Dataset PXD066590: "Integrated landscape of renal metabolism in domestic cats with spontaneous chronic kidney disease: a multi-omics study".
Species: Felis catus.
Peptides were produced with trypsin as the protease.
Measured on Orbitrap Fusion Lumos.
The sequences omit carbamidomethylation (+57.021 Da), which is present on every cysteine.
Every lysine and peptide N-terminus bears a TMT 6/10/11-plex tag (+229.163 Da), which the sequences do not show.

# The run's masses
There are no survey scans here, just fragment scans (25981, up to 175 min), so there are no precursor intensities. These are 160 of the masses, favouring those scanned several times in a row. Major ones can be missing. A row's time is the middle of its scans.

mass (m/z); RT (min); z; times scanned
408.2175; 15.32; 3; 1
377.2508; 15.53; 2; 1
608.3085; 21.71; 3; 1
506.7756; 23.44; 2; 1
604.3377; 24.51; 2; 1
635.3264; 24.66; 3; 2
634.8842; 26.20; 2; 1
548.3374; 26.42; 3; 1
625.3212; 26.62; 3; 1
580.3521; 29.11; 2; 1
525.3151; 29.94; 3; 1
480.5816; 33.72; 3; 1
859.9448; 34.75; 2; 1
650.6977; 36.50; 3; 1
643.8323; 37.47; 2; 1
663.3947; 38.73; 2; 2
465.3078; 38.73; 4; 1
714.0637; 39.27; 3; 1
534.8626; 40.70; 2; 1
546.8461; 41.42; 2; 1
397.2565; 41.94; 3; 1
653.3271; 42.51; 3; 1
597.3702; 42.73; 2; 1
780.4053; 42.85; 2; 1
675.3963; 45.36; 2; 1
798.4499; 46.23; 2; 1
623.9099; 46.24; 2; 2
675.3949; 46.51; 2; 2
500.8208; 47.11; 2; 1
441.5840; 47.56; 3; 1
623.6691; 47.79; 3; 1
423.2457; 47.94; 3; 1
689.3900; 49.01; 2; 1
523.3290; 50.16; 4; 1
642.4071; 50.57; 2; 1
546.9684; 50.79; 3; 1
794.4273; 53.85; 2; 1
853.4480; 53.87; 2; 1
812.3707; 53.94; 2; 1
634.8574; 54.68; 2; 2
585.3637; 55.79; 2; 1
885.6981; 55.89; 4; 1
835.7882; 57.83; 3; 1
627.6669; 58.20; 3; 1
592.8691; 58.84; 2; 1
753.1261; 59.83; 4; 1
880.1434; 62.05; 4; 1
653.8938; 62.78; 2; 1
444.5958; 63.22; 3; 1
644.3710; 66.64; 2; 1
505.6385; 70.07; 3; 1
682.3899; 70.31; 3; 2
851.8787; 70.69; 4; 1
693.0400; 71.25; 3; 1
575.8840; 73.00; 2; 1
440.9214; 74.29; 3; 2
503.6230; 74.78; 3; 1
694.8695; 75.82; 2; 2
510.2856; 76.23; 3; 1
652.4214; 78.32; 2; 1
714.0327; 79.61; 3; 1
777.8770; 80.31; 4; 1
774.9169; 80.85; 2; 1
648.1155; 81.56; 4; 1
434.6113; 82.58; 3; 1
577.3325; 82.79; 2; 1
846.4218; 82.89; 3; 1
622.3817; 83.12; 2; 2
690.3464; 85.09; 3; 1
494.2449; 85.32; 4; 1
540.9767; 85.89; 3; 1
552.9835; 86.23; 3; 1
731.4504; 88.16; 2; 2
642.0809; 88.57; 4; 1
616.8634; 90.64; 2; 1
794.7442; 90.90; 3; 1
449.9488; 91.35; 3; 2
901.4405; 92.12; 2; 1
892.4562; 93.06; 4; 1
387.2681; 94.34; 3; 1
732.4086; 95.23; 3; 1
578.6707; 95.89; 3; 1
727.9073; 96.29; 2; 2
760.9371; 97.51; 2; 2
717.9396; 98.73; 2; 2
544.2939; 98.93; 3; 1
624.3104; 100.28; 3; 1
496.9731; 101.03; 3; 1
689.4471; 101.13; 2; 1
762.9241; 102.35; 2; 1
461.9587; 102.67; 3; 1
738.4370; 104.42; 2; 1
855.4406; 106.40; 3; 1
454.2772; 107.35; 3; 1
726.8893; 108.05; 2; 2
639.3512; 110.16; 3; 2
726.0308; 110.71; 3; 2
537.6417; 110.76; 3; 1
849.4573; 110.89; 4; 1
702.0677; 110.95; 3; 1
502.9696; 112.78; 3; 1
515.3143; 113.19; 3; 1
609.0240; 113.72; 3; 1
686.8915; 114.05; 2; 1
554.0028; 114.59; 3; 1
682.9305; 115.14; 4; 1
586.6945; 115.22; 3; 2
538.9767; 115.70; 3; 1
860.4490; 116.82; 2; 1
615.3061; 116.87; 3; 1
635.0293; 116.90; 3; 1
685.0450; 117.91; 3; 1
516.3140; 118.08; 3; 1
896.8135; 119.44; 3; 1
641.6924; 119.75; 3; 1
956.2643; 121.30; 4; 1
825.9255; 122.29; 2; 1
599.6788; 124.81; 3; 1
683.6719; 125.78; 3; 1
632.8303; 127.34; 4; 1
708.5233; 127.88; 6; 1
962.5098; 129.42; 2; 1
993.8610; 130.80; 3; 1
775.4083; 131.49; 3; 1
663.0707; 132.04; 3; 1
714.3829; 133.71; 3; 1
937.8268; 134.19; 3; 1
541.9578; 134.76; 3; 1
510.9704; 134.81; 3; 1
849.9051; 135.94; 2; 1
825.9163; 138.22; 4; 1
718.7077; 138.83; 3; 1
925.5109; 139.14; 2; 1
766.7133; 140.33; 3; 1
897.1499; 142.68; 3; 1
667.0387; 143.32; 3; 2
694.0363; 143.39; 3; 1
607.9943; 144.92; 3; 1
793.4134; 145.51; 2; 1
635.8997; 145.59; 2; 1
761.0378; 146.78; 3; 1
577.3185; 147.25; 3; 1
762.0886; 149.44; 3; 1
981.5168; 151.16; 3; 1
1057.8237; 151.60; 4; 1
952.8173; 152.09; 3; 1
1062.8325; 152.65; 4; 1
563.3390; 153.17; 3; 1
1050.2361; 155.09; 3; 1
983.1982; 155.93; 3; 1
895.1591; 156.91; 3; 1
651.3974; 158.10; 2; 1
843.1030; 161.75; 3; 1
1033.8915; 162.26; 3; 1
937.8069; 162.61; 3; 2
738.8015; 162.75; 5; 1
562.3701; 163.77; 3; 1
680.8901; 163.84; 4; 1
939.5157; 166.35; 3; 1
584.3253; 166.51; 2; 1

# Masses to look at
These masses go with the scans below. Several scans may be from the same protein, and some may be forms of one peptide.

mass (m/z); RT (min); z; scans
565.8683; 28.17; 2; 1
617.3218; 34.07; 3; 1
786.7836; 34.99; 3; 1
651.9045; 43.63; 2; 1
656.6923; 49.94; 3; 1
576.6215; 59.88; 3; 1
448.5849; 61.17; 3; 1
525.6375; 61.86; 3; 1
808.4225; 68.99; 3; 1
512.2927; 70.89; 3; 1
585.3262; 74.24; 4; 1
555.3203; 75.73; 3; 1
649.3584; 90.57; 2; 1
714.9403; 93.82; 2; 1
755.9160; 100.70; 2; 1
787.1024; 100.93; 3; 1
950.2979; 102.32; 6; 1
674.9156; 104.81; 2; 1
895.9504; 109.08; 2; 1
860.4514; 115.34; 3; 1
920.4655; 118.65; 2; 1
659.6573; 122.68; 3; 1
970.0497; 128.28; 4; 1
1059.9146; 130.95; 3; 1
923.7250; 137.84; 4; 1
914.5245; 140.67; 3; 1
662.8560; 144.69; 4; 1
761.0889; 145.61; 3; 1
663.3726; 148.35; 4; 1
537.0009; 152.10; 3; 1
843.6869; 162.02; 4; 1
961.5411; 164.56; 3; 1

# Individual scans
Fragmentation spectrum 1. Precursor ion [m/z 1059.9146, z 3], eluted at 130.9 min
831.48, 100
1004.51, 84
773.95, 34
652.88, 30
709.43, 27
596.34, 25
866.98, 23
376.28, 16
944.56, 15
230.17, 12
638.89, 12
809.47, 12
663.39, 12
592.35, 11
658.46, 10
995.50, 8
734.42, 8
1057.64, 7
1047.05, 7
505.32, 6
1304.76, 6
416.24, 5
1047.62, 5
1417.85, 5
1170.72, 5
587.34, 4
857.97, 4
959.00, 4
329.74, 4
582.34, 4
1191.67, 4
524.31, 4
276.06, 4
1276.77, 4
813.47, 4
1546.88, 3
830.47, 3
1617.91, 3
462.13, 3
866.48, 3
What each peak is: 376.28 y1, 505.32 y2, 592.35 y3, 663.39 y4, 734.42 y5, 831.48 y6, 416.24 y6 2+, 944.56 y7, 1057.64 y8, 1170.72 y9, 658.46 b2, 329.74 b2 2+, 1047.62 b5, 524.31 b5 2+, 1191.67 b7, 596.34 b7 2+, 1304.76 b8, 652.88 b8 2+, 1417.85 b9, 709.43 b9 2+, 1546.88 b10, 773.95 b10 2+, 1617.91 b11, 809.47 b11 2+, 866.98 b12 2+, 1004.51 b14 2+, 813.47 y6-H2O, 587.34 b7-H2O 2+, 857.97 b12-H2O 2+, 995.50 b14-H2O 2+, 1276.77 a8, 276.06 int DC, 462.13 int ADCD, 230.17 tag ion
ID: AKPYEGSILEADCDILIPAASEK
Probability: 0.99
From: Glutamate dehydrogenase 1, mitochondrial (GLUD1, A0ABI7WMV6)

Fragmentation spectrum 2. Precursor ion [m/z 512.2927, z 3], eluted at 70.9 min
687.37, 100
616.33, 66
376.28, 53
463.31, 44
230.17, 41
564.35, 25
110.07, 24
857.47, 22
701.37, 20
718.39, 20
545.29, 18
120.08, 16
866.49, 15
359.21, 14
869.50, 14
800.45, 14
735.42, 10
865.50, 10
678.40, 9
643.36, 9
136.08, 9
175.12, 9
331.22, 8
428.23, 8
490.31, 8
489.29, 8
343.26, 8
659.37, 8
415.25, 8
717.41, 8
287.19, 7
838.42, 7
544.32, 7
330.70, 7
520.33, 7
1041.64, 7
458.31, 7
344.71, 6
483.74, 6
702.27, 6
What each peak is: 376.28 y1, 463.31 y2, 564.35 y3, 678.40 y4, 735.42 y5, 359.21 b1, 545.29 b2, 616.33 b3, 687.37 b4, 800.45 b5, 857.47 b6, 330.70 y4-H2O 2+, 717.41 y5-H2O, 718.39 y5-NH3, 331.22 a1, 659.37 a4, 230.17 tag ion
ID: EWAALGNTSK
Probability: 0.99
From: Acyl-CoA binding domain containing 3 (ACBD3, A0ABI7WT68)

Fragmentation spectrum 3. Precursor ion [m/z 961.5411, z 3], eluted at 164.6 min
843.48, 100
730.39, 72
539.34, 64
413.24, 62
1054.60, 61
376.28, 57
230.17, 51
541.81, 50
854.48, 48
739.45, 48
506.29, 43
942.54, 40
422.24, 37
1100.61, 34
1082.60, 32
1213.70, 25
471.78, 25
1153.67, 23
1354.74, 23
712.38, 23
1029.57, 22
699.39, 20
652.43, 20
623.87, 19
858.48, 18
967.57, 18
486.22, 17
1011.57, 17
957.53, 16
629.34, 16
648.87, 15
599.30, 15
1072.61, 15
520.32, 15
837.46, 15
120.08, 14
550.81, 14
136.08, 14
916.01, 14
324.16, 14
What each peak is: 376.28 y1, 539.34 y2, 652.43 y3, 739.45 y4, 854.48 y5, 967.57 y6, 1054.60 y7, 1153.67 y8, 1354.74 y10, 629.34 b4, 730.39 b5, 843.48 b6, 942.54 b7, 1029.57 b8, 1100.61 b9, 1213.70 b10, 837.46 y5-NH3, 712.38 b5-H2O, 1011.57 b8-H2O, 1082.60 b9-H2O, 1072.61 a9, 136.08 imm(Y), 230.17 tag ion
ID: AQAETIVSALTTLSNVSLDSIYK
Probability: 0.99
From: Coiled-coil domain containing 90B (CCDC90B, A0ABI7ZD83)

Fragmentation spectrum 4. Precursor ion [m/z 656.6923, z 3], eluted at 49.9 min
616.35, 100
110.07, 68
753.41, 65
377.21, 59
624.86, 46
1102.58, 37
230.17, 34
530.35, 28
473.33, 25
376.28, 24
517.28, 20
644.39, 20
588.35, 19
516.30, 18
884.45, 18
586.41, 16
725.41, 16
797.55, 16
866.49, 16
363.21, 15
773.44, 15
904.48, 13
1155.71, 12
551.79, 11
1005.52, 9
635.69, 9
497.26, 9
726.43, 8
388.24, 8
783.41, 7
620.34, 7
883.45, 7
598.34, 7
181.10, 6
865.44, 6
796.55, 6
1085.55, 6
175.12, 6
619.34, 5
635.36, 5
What each peak is: 376.28 y1, 473.33 y2, 530.35 y3, 644.39 y4, 773.44 y5, 904.48 y6, 1005.52 y7, 1102.58 y8, 551.79 y8 2+, 517.28 b3, 616.35 b4, 753.41 b5, 377.21 b5 2+, 866.49 b6, 1085.55 y8-NH3, 598.34 b4-H2O, 388.24 a2, 588.35 a4, 725.41 a5, 110.07 imm(H), 230.17 tag ion
ID: GETVHIPTMENGPK
Probability: 0.99
From: Branched-chain-amino-acid aminotransferase (BCAT1, A0ABI7XPE7)

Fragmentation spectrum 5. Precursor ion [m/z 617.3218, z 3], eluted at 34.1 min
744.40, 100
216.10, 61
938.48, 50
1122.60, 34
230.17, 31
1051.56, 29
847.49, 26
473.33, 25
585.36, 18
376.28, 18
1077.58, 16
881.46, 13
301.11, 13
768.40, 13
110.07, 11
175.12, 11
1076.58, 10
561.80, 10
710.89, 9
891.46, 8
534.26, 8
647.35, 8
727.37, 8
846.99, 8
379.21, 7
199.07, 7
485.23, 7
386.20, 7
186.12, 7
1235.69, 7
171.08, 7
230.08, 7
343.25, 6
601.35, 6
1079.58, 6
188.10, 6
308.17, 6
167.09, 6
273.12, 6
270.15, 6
What each peak is: -
ID: unknown

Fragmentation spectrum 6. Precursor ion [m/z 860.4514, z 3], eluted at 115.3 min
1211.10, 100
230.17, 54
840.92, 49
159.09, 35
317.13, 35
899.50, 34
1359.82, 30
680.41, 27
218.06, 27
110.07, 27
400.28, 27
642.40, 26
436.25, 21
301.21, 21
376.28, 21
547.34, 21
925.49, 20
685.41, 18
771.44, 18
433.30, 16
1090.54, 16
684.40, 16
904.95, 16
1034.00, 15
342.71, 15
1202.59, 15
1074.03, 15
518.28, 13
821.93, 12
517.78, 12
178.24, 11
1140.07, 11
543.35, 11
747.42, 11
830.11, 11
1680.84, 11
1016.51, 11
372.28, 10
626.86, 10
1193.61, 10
What each peak is: 376.28 y1, 433.30 y2, 1680.84 y12, 840.92 y12 2+, 904.95 y13 2+, 1034.00 y15 2+, 1090.54 y16 2+, 1140.07 y17 2+, 301.21 b1, 400.28 b2, 642.40 b4, 771.44 b5, 899.50 b6, 1016.51 b15 2+, 1074.03 b16 2+, 372.28 a2, 230.17 tag ion
ID: AVIEEQPALCEVFCRDGK
Probability: 0.99
From: Glutathione hydrolase (GGT1, A0ABI7Z0N0)

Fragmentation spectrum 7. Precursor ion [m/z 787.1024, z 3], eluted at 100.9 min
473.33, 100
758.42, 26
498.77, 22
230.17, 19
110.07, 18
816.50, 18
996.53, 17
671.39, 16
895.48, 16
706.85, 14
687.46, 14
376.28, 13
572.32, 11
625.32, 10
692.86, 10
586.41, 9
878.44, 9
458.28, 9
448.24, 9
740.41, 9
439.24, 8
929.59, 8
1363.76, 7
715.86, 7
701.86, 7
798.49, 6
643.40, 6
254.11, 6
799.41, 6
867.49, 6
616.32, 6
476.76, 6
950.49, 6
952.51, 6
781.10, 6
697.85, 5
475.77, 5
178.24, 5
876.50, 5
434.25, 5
What each peak is: 376.28 y1, 473.33 y2, 586.41 y3, 687.46 y4, 816.50 y5, 929.59 y6, 1363.76 y10, 458.28 b2, 572.32 b3, 671.39 b4, 758.42 b5, 895.48 b6, 448.24 b6 2+, 996.53 b7, 498.77 b7 2+, 715.86 b11 2+, 798.49 y5-H2O, 740.41 b5-H2O, 439.24 b6-H2O 2+, 625.32 b10-H2O 2+, 706.85 b11-H2O 2+, 643.40 a4, 867.49 a6, 781.10 precursor-H2O 3+, 110.07 imm(H), 230.17 tag ion
ID: LDNVSHTPSSYIETLPK
Probability: 0.99
From: Nucleosome assembly protein 1 like 4 (NAP1L4, A0ABI7W9H2)

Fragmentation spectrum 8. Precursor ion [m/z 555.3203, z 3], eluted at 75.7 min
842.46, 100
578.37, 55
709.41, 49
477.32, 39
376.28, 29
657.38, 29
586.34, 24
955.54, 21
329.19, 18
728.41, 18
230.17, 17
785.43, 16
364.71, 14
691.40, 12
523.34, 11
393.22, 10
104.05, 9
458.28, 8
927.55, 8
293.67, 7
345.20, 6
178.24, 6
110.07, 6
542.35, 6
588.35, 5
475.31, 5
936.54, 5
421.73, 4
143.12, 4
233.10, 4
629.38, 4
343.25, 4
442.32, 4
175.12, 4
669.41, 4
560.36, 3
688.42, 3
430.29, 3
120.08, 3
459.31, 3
What each peak is: 376.28 y1, 477.32 y2, 578.37 y3, 709.41 y4, 936.54 y7, 345.20 b1, 458.28 b2, 586.34 b3, 657.38 b4, 728.41 b5, 785.43 b6, 842.46 b7, 955.54 b8, 459.31 y2-H2O, 560.36 y3-H2O, 691.40 y4-H2O, 430.29 a2, 629.38 a4, 927.55 a8, 233.10 int MT, 104.05 imm(M), 230.17 tag ion
ID: DIQAAGGIMTTK
Probability: 0.99
From: Glutathione hydrolase (GGT1, A0ABI7Z0N0)

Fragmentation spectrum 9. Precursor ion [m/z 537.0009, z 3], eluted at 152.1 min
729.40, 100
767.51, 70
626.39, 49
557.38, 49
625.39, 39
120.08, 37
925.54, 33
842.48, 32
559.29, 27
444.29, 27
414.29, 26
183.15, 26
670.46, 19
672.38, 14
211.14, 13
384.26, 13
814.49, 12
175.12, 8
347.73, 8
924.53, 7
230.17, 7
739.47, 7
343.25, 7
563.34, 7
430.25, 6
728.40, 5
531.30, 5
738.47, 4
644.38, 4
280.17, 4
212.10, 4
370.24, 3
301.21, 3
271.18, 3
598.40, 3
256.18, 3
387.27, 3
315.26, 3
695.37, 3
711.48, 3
What each peak is: 175.12 y1, 387.27 y3, 444.29 y4, 557.38 y5, 670.46 y6, 767.51 y7, 384.26 y7 2+, 301.21 b1, 430.25 b2, 559.29 b3, 672.38 b4, 729.40 b5, 842.48 b6, 271.18 y2-NH3, 370.24 y3-NH3, 531.30 a3, 644.38 a4, 814.49 a6, 183.15 int LP-CO, 211.14 int LP, 230.17 tag ion
ID: AEELGLPILGVLR
Probability: 0.99
From: Acetyl-CoA acyltransferase 1 (ACAA1, A0ABI7WP67)

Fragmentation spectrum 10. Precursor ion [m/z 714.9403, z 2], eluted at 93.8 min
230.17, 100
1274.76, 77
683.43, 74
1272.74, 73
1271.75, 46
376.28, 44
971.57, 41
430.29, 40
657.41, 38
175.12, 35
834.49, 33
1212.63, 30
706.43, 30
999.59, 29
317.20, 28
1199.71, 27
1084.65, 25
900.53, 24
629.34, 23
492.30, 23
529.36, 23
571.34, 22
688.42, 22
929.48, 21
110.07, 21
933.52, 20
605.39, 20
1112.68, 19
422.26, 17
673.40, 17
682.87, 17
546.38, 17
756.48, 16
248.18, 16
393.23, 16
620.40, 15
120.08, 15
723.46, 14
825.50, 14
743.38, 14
What each peak is: 175.12 y1, 673.40 y6, 900.53 y8, 999.59 y9, 1112.68 y10, 317.20 b1, 430.29 b2, 529.36 b3, 657.41 b4, 756.48 b5, 971.57 b7, 1084.65 b8, 825.50 b6-H2O, 706.43 precursor-NH3 2+, 230.17 tag ion
ID: SLVQVSQIVAR
Probability: 0.99
From: Carbonyl reductase [NADPH] 2-like (A0ABI7Y459)

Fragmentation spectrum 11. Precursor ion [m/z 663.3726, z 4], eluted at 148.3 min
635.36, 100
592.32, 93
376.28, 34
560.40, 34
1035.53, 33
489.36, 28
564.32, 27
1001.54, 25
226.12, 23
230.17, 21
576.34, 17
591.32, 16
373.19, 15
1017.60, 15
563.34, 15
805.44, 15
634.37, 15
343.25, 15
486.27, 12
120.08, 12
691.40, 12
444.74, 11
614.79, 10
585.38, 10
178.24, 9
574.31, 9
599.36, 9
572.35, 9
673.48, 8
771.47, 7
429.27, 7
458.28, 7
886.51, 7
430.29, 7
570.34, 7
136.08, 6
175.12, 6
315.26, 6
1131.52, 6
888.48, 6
What each peak is: 376.28 y1, 489.36 y2, 560.40 y3, 673.48 y4, 1017.60 y7, 343.25 b1, 563.34 b3, 634.37 b4, 691.40 b5, 805.44 b6, 1035.53 b8, 888.48 b7-H2O, 315.26 a1, 373.19 int PQF, 486.27 int PQFI, 599.36 int PQFII, 120.08 imm(F), 136.08 imm(Y), 230.17 tag ion
ID: LGYAGNTEPQFIIPSCIAIK
Probability: 0.99
From: Actin related protein 3 (ACTR3, A0ABI7YWM1)

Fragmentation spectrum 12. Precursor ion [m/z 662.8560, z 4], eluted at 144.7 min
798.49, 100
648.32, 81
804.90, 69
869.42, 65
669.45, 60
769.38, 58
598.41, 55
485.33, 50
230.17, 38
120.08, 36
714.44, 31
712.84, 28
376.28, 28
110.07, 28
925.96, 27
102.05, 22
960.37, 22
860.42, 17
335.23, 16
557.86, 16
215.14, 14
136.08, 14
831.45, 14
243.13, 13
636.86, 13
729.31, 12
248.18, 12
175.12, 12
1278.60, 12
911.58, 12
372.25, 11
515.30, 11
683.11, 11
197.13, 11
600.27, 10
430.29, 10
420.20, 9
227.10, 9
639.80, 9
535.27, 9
What each peak is: 175.12 y1, 600.27 y4, 729.31 y5, 535.27 y8 2+, 648.32 y10 2+, 712.84 y11 2+, 769.38 y12 2+, 804.90 y13 2+, 869.42 y14 2+, 925.96 y15 2+, 372.25 b2, 485.33 b3, 598.41 b4, 669.45 b5, 798.49 b6, 911.58 b7, 1278.60 y10-NH3, 639.80 y10-NH3 2+, 860.42 y14-H2O 2+, 215.14 int EL-CO, 227.10 int EP, 243.13 int EL, 102.05 imm(E), 110.07 imm(H), 230.17 tag ion
ID: AALLAELEALEPEALREHCQR
Probability: 0.99
From: UDP-N-acetylglucosamine pyrophosphorylase 1 like 1 (UAP1L1, A0ABI7Z7D8)

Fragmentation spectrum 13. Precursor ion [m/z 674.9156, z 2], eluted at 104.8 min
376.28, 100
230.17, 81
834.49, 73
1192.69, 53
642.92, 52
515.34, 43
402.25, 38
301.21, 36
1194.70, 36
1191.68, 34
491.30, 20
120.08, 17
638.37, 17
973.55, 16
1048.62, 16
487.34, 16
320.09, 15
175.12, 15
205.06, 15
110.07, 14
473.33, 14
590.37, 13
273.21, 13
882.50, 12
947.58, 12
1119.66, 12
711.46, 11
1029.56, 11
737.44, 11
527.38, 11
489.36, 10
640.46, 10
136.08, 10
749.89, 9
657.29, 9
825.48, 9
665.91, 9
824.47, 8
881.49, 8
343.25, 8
What each peak is: 376.28 y1, 491.30 y2, 638.37 y3, 737.44 y4, 834.49 y5, 947.58 y6, 1048.62 y7, 301.21 b1, 402.25 b2, 515.34 b3, 711.46 b5, 973.55 b7, 273.21 a1, 487.34 a3, 665.91 precursor-H2O 2+, 120.08 imm(F), 230.17 tag ion
ID: ATLPVFDK
Probability: 0.99
From: Branched-chain-amino-acid aminotransferase (BCAT1, A0ABI7XPE7)

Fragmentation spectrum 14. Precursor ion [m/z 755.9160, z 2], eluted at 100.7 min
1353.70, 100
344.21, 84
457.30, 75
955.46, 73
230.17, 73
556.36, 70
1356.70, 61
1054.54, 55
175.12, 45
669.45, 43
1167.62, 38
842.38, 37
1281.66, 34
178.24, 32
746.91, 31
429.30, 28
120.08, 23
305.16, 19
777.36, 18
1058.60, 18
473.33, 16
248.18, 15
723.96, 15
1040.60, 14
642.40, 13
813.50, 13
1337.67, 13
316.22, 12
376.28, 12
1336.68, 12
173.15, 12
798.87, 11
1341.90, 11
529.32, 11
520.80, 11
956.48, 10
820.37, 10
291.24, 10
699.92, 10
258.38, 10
What each peak is: 175.12 y1, 842.38 y8, 955.46 y9, 1054.54 y10, 1167.62 y11, 344.21 b1, 457.30 b2, 556.36 b3, 669.45 b4, 813.50 b6, 1058.60 b9, 305.16 y2-NH3, 1040.60 b9-H2O, 316.22 a1, 429.30 a2, 746.91 precursor-H2O 2+, 120.08 imm(F), 230.17 tag ion
ID: NIVLSGGSTMFR
Probability: 0.99
From: Actin related protein 3 (ACTR3, A0ABI7YWM1)

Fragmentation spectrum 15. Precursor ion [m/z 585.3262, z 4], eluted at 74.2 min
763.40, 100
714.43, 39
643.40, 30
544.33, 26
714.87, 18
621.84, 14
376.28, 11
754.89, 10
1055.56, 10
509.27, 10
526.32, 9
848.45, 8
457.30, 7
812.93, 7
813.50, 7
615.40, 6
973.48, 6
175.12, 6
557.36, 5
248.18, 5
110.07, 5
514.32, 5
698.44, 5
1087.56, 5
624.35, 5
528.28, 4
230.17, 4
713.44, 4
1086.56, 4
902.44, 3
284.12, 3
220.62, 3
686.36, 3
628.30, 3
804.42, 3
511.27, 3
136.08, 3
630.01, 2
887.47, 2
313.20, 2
What each peak is: 175.12 y1, 220.62 y3 2+, 511.27 y4, 624.35 y5, 973.48 y8, 621.84 y10 2+, 686.36 y11 2+, 714.87 y12 2+, 763.40 y13 2+, 509.27 y13 3+, 812.93 y14 2+, 848.45 y15 2+, 457.30 b3, 544.33 b4, 643.40 b5, 714.43 b6, 813.50 b7, 754.89 y13-NH3 2+, 804.42 y14-NH3 2+, 526.32 b4-H2O, 615.40 a5, 284.12 int PGE, 110.07 imm(H), 136.08 imm(Y), 230.17 tag ion
ID: GGLSVAVPGEIRGYELAHQR
Probability: 0.99
From: Glutathione hydrolase (GGT1, A0ABI7Z0N0)

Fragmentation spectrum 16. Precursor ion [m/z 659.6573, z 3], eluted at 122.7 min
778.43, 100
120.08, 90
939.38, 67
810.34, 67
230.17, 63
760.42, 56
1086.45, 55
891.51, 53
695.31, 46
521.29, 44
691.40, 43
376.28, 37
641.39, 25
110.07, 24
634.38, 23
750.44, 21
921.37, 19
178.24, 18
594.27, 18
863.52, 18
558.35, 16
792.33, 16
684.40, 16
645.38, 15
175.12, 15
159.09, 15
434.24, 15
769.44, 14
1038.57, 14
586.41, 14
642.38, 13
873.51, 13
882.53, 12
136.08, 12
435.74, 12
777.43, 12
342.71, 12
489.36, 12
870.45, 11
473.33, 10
What each peak is: 175.12 y1, 434.24 y4, 594.27 y5, 695.31 y6, 810.34 y7, 939.38 y8, 1086.45 y9, 521.29 b2, 634.38 b3, 691.40 b4, 778.43 b5, 891.51 b6, 1038.57 b7, 792.33 y7-H2O, 921.37 y8-H2O, 760.42 b5-H2O, 873.51 b6-H2O, 750.44 a5, 863.52 a6, 120.08 imm(F), 136.08 imm(Y), 230.17 tag ion
ID: YQLGSLFEDTCSATR
Probability: 0.99
From: Solute carrier organic anion transporter family member (SLCO4A1, A0ABI7WLU2)

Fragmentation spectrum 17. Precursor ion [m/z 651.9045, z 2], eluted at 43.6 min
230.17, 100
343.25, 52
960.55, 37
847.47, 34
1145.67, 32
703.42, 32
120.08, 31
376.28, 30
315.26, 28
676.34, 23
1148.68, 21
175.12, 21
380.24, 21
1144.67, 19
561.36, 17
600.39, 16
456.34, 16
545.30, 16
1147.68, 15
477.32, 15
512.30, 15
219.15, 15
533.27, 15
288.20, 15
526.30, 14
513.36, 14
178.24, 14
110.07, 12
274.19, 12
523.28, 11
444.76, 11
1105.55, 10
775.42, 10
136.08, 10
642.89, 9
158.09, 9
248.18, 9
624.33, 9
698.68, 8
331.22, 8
What each peak is: 376.28 y1, 477.32 y2, 703.42 y4, 847.47 y6, 960.55 y7, 343.25 b1, 456.34 b2, 513.36 b3, 600.39 b4, 315.26 a1, 642.89 precursor-H2O 2+, 230.17 tag ion
ID: IIGSPETK
Probability: 0.99
From: LIM domain 7 (LMO7, A0ABI7W017)

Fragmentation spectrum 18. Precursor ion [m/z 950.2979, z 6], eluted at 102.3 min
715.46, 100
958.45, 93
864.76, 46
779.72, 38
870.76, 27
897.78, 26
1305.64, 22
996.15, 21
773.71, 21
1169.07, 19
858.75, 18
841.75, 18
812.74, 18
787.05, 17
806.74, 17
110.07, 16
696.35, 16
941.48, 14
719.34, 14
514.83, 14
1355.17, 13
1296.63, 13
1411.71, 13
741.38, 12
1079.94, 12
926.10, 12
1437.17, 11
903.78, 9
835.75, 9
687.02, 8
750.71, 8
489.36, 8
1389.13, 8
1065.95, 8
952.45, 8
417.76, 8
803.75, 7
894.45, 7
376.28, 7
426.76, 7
What each peak is: -
ID: no reliable match

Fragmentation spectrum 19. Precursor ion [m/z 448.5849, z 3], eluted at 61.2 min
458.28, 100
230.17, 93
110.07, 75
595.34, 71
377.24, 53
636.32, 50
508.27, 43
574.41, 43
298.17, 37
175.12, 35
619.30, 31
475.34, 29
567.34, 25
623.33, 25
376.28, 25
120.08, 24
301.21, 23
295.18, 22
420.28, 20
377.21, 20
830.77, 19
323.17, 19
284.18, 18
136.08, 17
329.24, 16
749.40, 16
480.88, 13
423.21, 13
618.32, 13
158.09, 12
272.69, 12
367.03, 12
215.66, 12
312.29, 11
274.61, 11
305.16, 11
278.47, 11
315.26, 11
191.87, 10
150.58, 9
What each peak is: 175.12 y1, 508.27 y3, 636.32 y4, 749.40 y5, 329.24 b1, 458.28 b2, 595.34 b3, 298.17 b3 2+, 158.09 y1-NH3, 305.16 y2-NH3, 618.32 y4-H2O, 619.30 y4-NH3, 567.34 a3, 110.07 imm(H), 120.08 imm(F), 230.17 tag ion
ID: VEHIQWFR
Probability: 0.99
From: Small ribosomal subunit protein mS31 (MRPS31, A0ABI7YPZ7)

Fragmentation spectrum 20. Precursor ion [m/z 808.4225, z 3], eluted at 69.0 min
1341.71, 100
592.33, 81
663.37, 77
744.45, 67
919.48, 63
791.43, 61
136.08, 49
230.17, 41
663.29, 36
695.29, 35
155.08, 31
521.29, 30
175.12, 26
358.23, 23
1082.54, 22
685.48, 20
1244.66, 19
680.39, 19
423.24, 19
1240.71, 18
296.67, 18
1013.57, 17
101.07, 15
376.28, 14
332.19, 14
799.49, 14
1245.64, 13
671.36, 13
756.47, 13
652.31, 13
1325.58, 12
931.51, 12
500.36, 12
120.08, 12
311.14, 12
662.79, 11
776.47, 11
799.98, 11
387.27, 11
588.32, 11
What each peak is: 175.12 y1, 387.27 y3, 500.36 y4, 756.47 y6, 1013.57 y8, 1244.66 y11, 1341.71 y12, 671.36 y12 2+, 358.23 b1, 521.29 b2, 592.33 b3, 663.37 b4, 791.43 b5, 919.48 b6, 1082.54 b7, 155.08 int PG, 101.07 imm(Q), 136.08 imm(Y), 230.17 tag ion
ID: QYAAQQYPGSSEQQQLLVR
Probability: 0.99
From: Acyl-CoA binding domain containing 3 (ACBD3, A0ABI7WT68)

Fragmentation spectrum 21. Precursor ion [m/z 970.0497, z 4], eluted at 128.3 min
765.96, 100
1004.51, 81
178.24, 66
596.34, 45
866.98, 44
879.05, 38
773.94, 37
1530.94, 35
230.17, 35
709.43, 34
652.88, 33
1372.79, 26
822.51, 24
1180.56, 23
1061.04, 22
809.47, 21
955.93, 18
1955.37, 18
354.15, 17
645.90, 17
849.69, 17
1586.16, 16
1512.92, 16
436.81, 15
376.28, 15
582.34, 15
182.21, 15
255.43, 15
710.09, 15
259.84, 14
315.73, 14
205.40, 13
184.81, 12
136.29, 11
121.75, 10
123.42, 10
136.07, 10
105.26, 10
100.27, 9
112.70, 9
Compared with scan 1, this peptide measures about 699.45 Da heavier. The peaks in common include that scan's b7 2+, b8 2+, b9 2+, b10 2+, b11 2+, b12 2+, b14 2+ and y1. Shifted by that mass, divided by the ion's charge: that scan's y6 to 1530.94 (y10 here), y6 2+ to 765.96 (y10 2+ here).
What each peak is: 376.28 y1, 1530.94 y10, 765.96 y10 2+, 822.51 y11 2+, 879.05 y12 2+, 596.34 b7 2+, 652.88 b8 2+, 709.43 b9 2+, 773.94 b10 2+, 809.47 b11 2+, 866.98 b12 2+, 1004.51 b14 2+, 1061.04 b15 2+, 1512.92 y10-H2O, 136.07 imm(Y), 230.17 tag ion
ID: AKPYEGSILEADCDILIPAASEKQLTK
Probability: 0.90
From: Glutamate dehydrogenase 1, mitochondrial (GLUD1, A0ABI7WMV6)

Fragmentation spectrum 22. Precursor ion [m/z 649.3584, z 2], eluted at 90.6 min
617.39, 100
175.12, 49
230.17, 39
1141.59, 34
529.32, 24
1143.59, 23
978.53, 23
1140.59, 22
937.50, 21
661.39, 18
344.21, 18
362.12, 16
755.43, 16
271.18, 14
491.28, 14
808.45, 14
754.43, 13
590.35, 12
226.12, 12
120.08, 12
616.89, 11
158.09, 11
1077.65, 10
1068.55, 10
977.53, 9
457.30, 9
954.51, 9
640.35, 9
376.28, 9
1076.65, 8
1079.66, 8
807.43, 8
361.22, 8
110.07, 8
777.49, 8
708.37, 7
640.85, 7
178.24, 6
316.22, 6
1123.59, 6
What each peak is: 175.12 y1, 361.22 y3, 708.37 y6, 807.43 y7, 954.51 y8, 344.21 b1, 491.28 b2, 590.35 b3, 661.39 b4, 808.45 b5, 937.50 b6, 1123.59 b8, 158.09 y1-NH3, 316.22 a1, 640.35 precursor-H2O 2+, 640.85 precursor-NH3 2+, 120.08 imm(F), 230.17 tag ion
ID: NFVAFEVSR
Probability: 0.99
From: UDP-N-acetylglucosamine pyrophosphorylase 1 like 1 (UAP1L1, A0ABI7Z7D8)

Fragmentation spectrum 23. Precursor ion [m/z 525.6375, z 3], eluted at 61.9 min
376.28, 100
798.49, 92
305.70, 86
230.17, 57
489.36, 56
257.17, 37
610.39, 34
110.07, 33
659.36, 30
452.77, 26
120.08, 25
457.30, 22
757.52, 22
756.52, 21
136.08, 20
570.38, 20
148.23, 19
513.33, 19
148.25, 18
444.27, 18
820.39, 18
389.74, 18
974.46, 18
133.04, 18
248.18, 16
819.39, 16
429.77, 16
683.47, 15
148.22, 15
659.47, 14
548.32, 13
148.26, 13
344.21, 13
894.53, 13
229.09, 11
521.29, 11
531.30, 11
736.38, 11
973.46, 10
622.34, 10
What each peak is: 376.28 y1, 489.36 y2, 659.47 y4, 756.52 y5, 444.27 b2, 531.30 b3, 659.36 b4, 819.39 b5, 973.46 b7, 133.04 imm(C(cam)), 230.17 tag ion
ID: VDSQCPGLLK
Probability: 0.99
From: WAP four-disulfide core domain protein 2 (WFDC2, A0ABI8A4Y9)

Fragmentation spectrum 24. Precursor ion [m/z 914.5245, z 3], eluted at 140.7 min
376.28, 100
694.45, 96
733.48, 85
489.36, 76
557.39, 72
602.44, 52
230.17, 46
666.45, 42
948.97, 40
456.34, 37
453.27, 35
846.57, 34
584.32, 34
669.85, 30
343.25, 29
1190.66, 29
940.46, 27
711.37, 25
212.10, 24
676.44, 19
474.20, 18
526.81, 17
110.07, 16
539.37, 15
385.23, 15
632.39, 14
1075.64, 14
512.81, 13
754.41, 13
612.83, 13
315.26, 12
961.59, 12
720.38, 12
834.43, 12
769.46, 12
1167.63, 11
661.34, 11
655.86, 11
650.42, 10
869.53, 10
What each peak is: -
ID: no peptide assigned

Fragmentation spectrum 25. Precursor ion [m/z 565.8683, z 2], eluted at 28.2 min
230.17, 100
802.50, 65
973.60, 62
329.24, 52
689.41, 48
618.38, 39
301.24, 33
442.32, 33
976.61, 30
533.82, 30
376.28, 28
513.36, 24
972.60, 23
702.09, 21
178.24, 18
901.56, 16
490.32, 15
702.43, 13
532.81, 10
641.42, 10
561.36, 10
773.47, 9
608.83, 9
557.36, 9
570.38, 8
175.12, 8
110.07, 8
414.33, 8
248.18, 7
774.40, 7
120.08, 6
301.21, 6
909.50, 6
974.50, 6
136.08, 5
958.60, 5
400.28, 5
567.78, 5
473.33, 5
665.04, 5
What each peak is: 376.28 y1, 490.32 y2, 561.36 y3, 618.38 y4, 689.41 y5, 802.50 y6, 329.24 b1, 442.32 b2, 513.36 b3, 570.38 b4, 641.42 b5, 301.24 a1, 414.33 a2, 557.36 precursor-NH3 2+, 230.17 tag ion
ID: VIAGANK
Probability: 0.99
From: Thyroid hormone receptor associated protein 3 (THRAP3, A0ABI7YUA9)

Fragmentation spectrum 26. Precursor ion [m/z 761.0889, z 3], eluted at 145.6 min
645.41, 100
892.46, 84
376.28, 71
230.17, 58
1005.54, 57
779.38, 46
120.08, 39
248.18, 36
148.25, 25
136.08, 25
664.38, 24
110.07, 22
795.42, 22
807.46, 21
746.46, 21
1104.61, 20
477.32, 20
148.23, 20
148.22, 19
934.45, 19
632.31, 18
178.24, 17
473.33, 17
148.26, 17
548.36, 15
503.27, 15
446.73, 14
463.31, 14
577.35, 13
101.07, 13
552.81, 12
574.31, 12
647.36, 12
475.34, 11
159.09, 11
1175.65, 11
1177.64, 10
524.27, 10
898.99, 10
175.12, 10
What each peak is: 376.28 y1, 477.32 y2, 548.36 y3, 645.41 y4, 746.46 y5, 1177.64 y9, 632.31 b4, 779.38 b5, 892.46 b6, 1005.54 b7, 1104.61 b8, 1175.65 b9, 120.08 imm(F), 230.17 tag ion
ID: AESDFIIVACSLTPATK
Probability: 0.99
From: Glyoxylate and hydroxypyruvate reductase (GRHPR, A0ABI7WNE2)

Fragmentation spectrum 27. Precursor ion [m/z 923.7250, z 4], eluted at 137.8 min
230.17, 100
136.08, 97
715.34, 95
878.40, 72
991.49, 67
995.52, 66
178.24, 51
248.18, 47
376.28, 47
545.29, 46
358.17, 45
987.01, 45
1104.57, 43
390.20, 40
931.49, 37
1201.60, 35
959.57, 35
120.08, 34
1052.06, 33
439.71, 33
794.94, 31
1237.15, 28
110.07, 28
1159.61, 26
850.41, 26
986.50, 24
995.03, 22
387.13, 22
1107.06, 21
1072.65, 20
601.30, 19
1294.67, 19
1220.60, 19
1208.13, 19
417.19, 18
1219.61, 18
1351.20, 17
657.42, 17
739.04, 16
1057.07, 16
What each peak is: 545.29 y4, 959.57 y6, 1072.65 y7, 995.03 y14 2+, 390.20 b1, 601.30 b3, 715.34 b4, 878.40 b5, 991.49 b6, 1104.57 b7, 1219.61 b8, 986.50 y14-NH3 2+, 850.41 a5, 136.08 imm(Y), 230.17 tag ion, 987.01 y14-NH3 2+ isotope, 995.52 y14 2+ isotope
ID: CPNNYLLDGPNTIQCINSQWIGKPICR via the M+2 peak
Probability: 0.60
Alternatives: CPNNYLLDGPNTIQCIN[+0.9840]SQWIGKPICR via the M+1 peak, 0.20; CPNNYLLDGPNTIQCINSQ[+0.9840]WIGKPICR via the M+1 peak, 0.10
The extra dalton could be deamidation or an isotope peak.
From: Sushi domain-containing protein (CFH, A0ABI7ZF47)

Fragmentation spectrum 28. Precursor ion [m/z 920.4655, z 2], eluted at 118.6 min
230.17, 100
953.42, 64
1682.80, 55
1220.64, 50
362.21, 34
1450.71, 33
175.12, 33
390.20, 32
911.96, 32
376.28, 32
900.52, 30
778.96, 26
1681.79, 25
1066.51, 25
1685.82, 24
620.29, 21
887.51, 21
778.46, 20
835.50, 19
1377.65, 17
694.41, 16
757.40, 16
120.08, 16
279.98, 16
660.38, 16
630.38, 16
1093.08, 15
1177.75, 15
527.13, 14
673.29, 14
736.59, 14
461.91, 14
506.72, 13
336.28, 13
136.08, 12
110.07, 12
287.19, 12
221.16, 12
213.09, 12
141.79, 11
What each peak is: 175.12 y1, 660.38 y6, 887.51 y8, 1220.64 y11, 1450.71 y13, 390.20 b1, 620.29 b3, 953.42 b6, 1066.51 b7, 757.40 y7-NH3, 362.21 a1, 911.96 precursor-NH3 2+, 120.08 imm(F), 230.17 tag ion
ID: CTEGFEINGPAFIR
Probability: 0.90
From: Sushi domain-containing protein (CFH, A0ABI7ZF47)

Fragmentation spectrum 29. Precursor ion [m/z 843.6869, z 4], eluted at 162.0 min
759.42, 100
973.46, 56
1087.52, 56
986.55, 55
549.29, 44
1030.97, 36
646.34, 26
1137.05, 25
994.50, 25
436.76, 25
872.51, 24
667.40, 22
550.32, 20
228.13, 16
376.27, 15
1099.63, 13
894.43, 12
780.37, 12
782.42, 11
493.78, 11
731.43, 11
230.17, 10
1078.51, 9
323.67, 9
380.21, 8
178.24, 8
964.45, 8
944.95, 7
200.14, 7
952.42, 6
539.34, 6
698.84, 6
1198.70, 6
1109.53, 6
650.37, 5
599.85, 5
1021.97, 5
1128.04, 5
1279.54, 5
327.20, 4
What each peak is: 376.27 y1, 539.34 y2, 667.40 y3, 782.42 y4, 994.50 y6, 1109.53 y7, 698.84 y9 2+, 780.37 y10 2+, 894.43 y12 2+, 944.95 y13 2+, 973.46 y14 2+, 1030.97 y15 2+, 1087.52 y16 2+, 1137.05 y17 2+, 549.29 b3, 646.34 b4, 759.42 b5, 872.51 b6, 986.55 b7, 1099.63 b8, 1198.70 b9, 650.37 y3-NH3, 964.45 y14-H2O 2+, 1021.97 y15-H2O 2+, 1078.51 y16-H2O 2+, 1128.04 y17-H2O 2+, 731.43 a5, 200.14 int LN-CO, 228.13 int LN, 327.20 int NLV, 230.17 tag ion
ID: GFDPLLNLVLDGTVEYMRDPDDQYK
Probability: 0.99
From: LSM7 homolog, U6 small nuclear RNA and mRNA degradation associated (LSM7, A0ABI7YHN9)

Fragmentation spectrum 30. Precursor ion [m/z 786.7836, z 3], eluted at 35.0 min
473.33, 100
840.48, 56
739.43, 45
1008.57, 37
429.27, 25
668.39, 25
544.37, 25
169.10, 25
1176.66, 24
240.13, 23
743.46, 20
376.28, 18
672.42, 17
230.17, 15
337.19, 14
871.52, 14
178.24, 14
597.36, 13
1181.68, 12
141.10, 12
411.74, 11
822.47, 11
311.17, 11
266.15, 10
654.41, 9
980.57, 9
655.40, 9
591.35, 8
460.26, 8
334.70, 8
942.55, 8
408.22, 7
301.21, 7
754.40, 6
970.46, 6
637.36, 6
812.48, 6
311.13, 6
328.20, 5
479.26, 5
What each peak is: 376.28 y1, 473.33 y2, 544.37 y3, 672.42 y4, 743.46 y5, 871.52 y6, 942.55 y7, 1181.68 y10, 591.35 y10 2+, 301.21 b1, 429.27 b2, 597.36 b4, 668.39 b5, 739.43 b6, 840.48 b7, 1008.57 b9, 1176.66 b11, 654.41 y4-H2O, 655.40 y4-NH3, 822.47 b7-H2O, 812.48 a7, 980.57 a9, 141.10 int PA-CO, 169.10 int PA, 240.13 int PAA, 266.15 int PAP, 311.17 int PAAA, 337.19 int PAPA, 408.22 int PAPAA, 479.26 int PAPAAA, 230.17 tag ion
ID: AQPAAATPAPAPAAAQAQAPK via the M+1 peak
Probability: 0.99
From: Large ribosomal subunit protein eL29 (RPL29, A0ABI8A1R0)

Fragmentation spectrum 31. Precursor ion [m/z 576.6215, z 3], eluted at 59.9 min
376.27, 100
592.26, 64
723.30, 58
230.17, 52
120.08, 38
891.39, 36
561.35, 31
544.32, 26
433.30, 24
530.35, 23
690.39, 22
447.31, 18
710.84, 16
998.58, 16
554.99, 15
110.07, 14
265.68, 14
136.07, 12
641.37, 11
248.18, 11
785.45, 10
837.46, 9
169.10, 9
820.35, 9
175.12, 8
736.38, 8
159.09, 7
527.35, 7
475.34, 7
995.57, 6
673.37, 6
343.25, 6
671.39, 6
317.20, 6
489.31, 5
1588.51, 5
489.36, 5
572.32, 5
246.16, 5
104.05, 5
What each peak is: 376.27 y1, 447.31 y2, 561.35 y3, 690.39 y4, 837.46 y5, 317.20 b1, 592.26 b3, 723.30 b4, 820.35 b5, 891.39 b6, 673.37 y4-NH3, 169.10 int PA, 104.05 imm(M), 120.08 imm(F), 230.17 tag ion
ID: SCDMPAFENAK
Probability: 0.99
From: Sushi domain-containing protein (CFH, A0ABI7ZF47)

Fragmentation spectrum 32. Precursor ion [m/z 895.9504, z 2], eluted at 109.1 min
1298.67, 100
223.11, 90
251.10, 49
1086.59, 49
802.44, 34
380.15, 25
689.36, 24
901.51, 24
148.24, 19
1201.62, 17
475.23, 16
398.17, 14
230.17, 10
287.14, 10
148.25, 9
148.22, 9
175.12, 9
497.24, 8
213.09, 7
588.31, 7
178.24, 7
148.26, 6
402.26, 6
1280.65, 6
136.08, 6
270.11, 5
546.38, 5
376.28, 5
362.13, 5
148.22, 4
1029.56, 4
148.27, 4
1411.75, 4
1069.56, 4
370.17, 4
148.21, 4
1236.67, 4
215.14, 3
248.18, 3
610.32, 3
What each peak is: -
ID: unknown

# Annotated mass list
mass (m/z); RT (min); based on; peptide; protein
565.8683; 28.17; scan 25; VIAGANK; THRAP3
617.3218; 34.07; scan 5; no label; -
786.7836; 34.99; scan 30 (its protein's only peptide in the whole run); AQPAAATPAPAPAAAQAQAPK via the M+1 peak; RPL29 (rests on one peptide)
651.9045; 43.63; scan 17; IIGSPETK; LMO7
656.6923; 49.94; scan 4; GETVHIPTMENGPK; BCAT1
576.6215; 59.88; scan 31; SCDMPAFENAK; CFH
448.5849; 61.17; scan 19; VEHIQWFR; MRPS31
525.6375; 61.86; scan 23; VDSQCPGLLK; WFDC2
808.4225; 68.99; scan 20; QYAAQQYPGSSEQQQLLVR; ACBD3
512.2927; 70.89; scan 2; EWAALGNTSK; ACBD3
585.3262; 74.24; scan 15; GGLSVAVPGEIRGYELAHQR; GGT1
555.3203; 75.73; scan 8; DIQAAGGIMTTK; GGT1
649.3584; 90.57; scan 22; NFVAFEVSR; UAP1L1
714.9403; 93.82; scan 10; SLVQVSQIVAR; Carbonyl reductase [NADPH] 2-like (A0ABI7Y459)
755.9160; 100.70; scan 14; NIVLSGGSTMFR; ACTR3
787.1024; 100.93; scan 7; LDNVSHTPSSYIETLPK; NAP1L4
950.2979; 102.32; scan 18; no label; -
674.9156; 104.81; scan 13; ATLPVFDK; BCAT1
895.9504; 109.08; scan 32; no label; -
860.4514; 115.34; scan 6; AVIEEQPALCEVFCRDGK; GGT1
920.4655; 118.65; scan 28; CTEGFEINGPAFIR; CFH
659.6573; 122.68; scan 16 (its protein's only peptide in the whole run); YQLGSLFEDTCSATR; SLCO4A1 (rests on one peptide)
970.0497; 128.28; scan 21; AKPYEGSILEADCDILIPAASEKQLTK; GLUD1
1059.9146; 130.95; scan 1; AKPYEGSILEADCDILIPAASEK; GLUD1
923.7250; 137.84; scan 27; CPNNYLLDGPNTIQCINSQWIGKPICR via the M+2 peak (uncertain); CFH
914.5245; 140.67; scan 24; no label; -
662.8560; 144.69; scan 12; AALLAELEALEPEALREHCQR; UAP1L1
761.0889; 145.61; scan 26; AESDFIIVACSLTPATK; GRHPR
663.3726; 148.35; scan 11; LGYAGNTEPQFIIPSCIAIK; ACTR3
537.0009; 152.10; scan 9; AEELGLPILGVLR; ACAA1
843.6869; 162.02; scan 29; GFDPLLNLVLDGTVEYMRDPDDQYK; LSM7
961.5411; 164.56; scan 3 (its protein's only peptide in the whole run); AQAETIVSALTTLSNVSLDSIYK; CCDC90B (rests on one peptide)

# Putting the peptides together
- Scans 1 and 21: 2 peptides of Glutamate dehydrogenase 1, mitochondrial (GLUD1, A0ABI7WMV6). These scans cover residues 371-397 of its 565 residues.
- Scans 2 and 20: 2 peptides of Acyl-CoA binding domain containing 3 (ACBD3, A0ABI7WT68). These scans cover residues 145-154 and 260-278 of its 528 residues.
- Scans 4 and 13: 2 peptides of Branched-chain-amino-acid aminotransferase (BCAT1, A0ABI7XPE7). These scans cover residues 198-205 and 418-431 of its 457 residues.
- Scans 6, 8 and 15: 3 peptides of Glutathione hydrolase (GGT1, A0ABI7Z0N0). These scans cover residues 127-146, 182-199 and 239-250 of its 568 residues.
- Scans 11 and 14: 2 peptides of Actin related protein 3 (ACTR3, A0ABI7YWM1). These scans cover residues 19-38 and 318-329 of its 437 residues.
- Scans 12 and 22: 2 peptides of UDP-N-acetylglucosamine pyrophosphorylase 1 like 1 (UAP1L1, A0ABI7Z7D8). These scans cover residues 32-52 and 394-402 of its 469 residues.
- Scans 27, 28 and 31: 3 peptides of Sushi domain-containing protein (CFH, A0ABI7ZF47). These scans cover residues 508-518, 966-979 and 1025-1051 of its 1181 residues.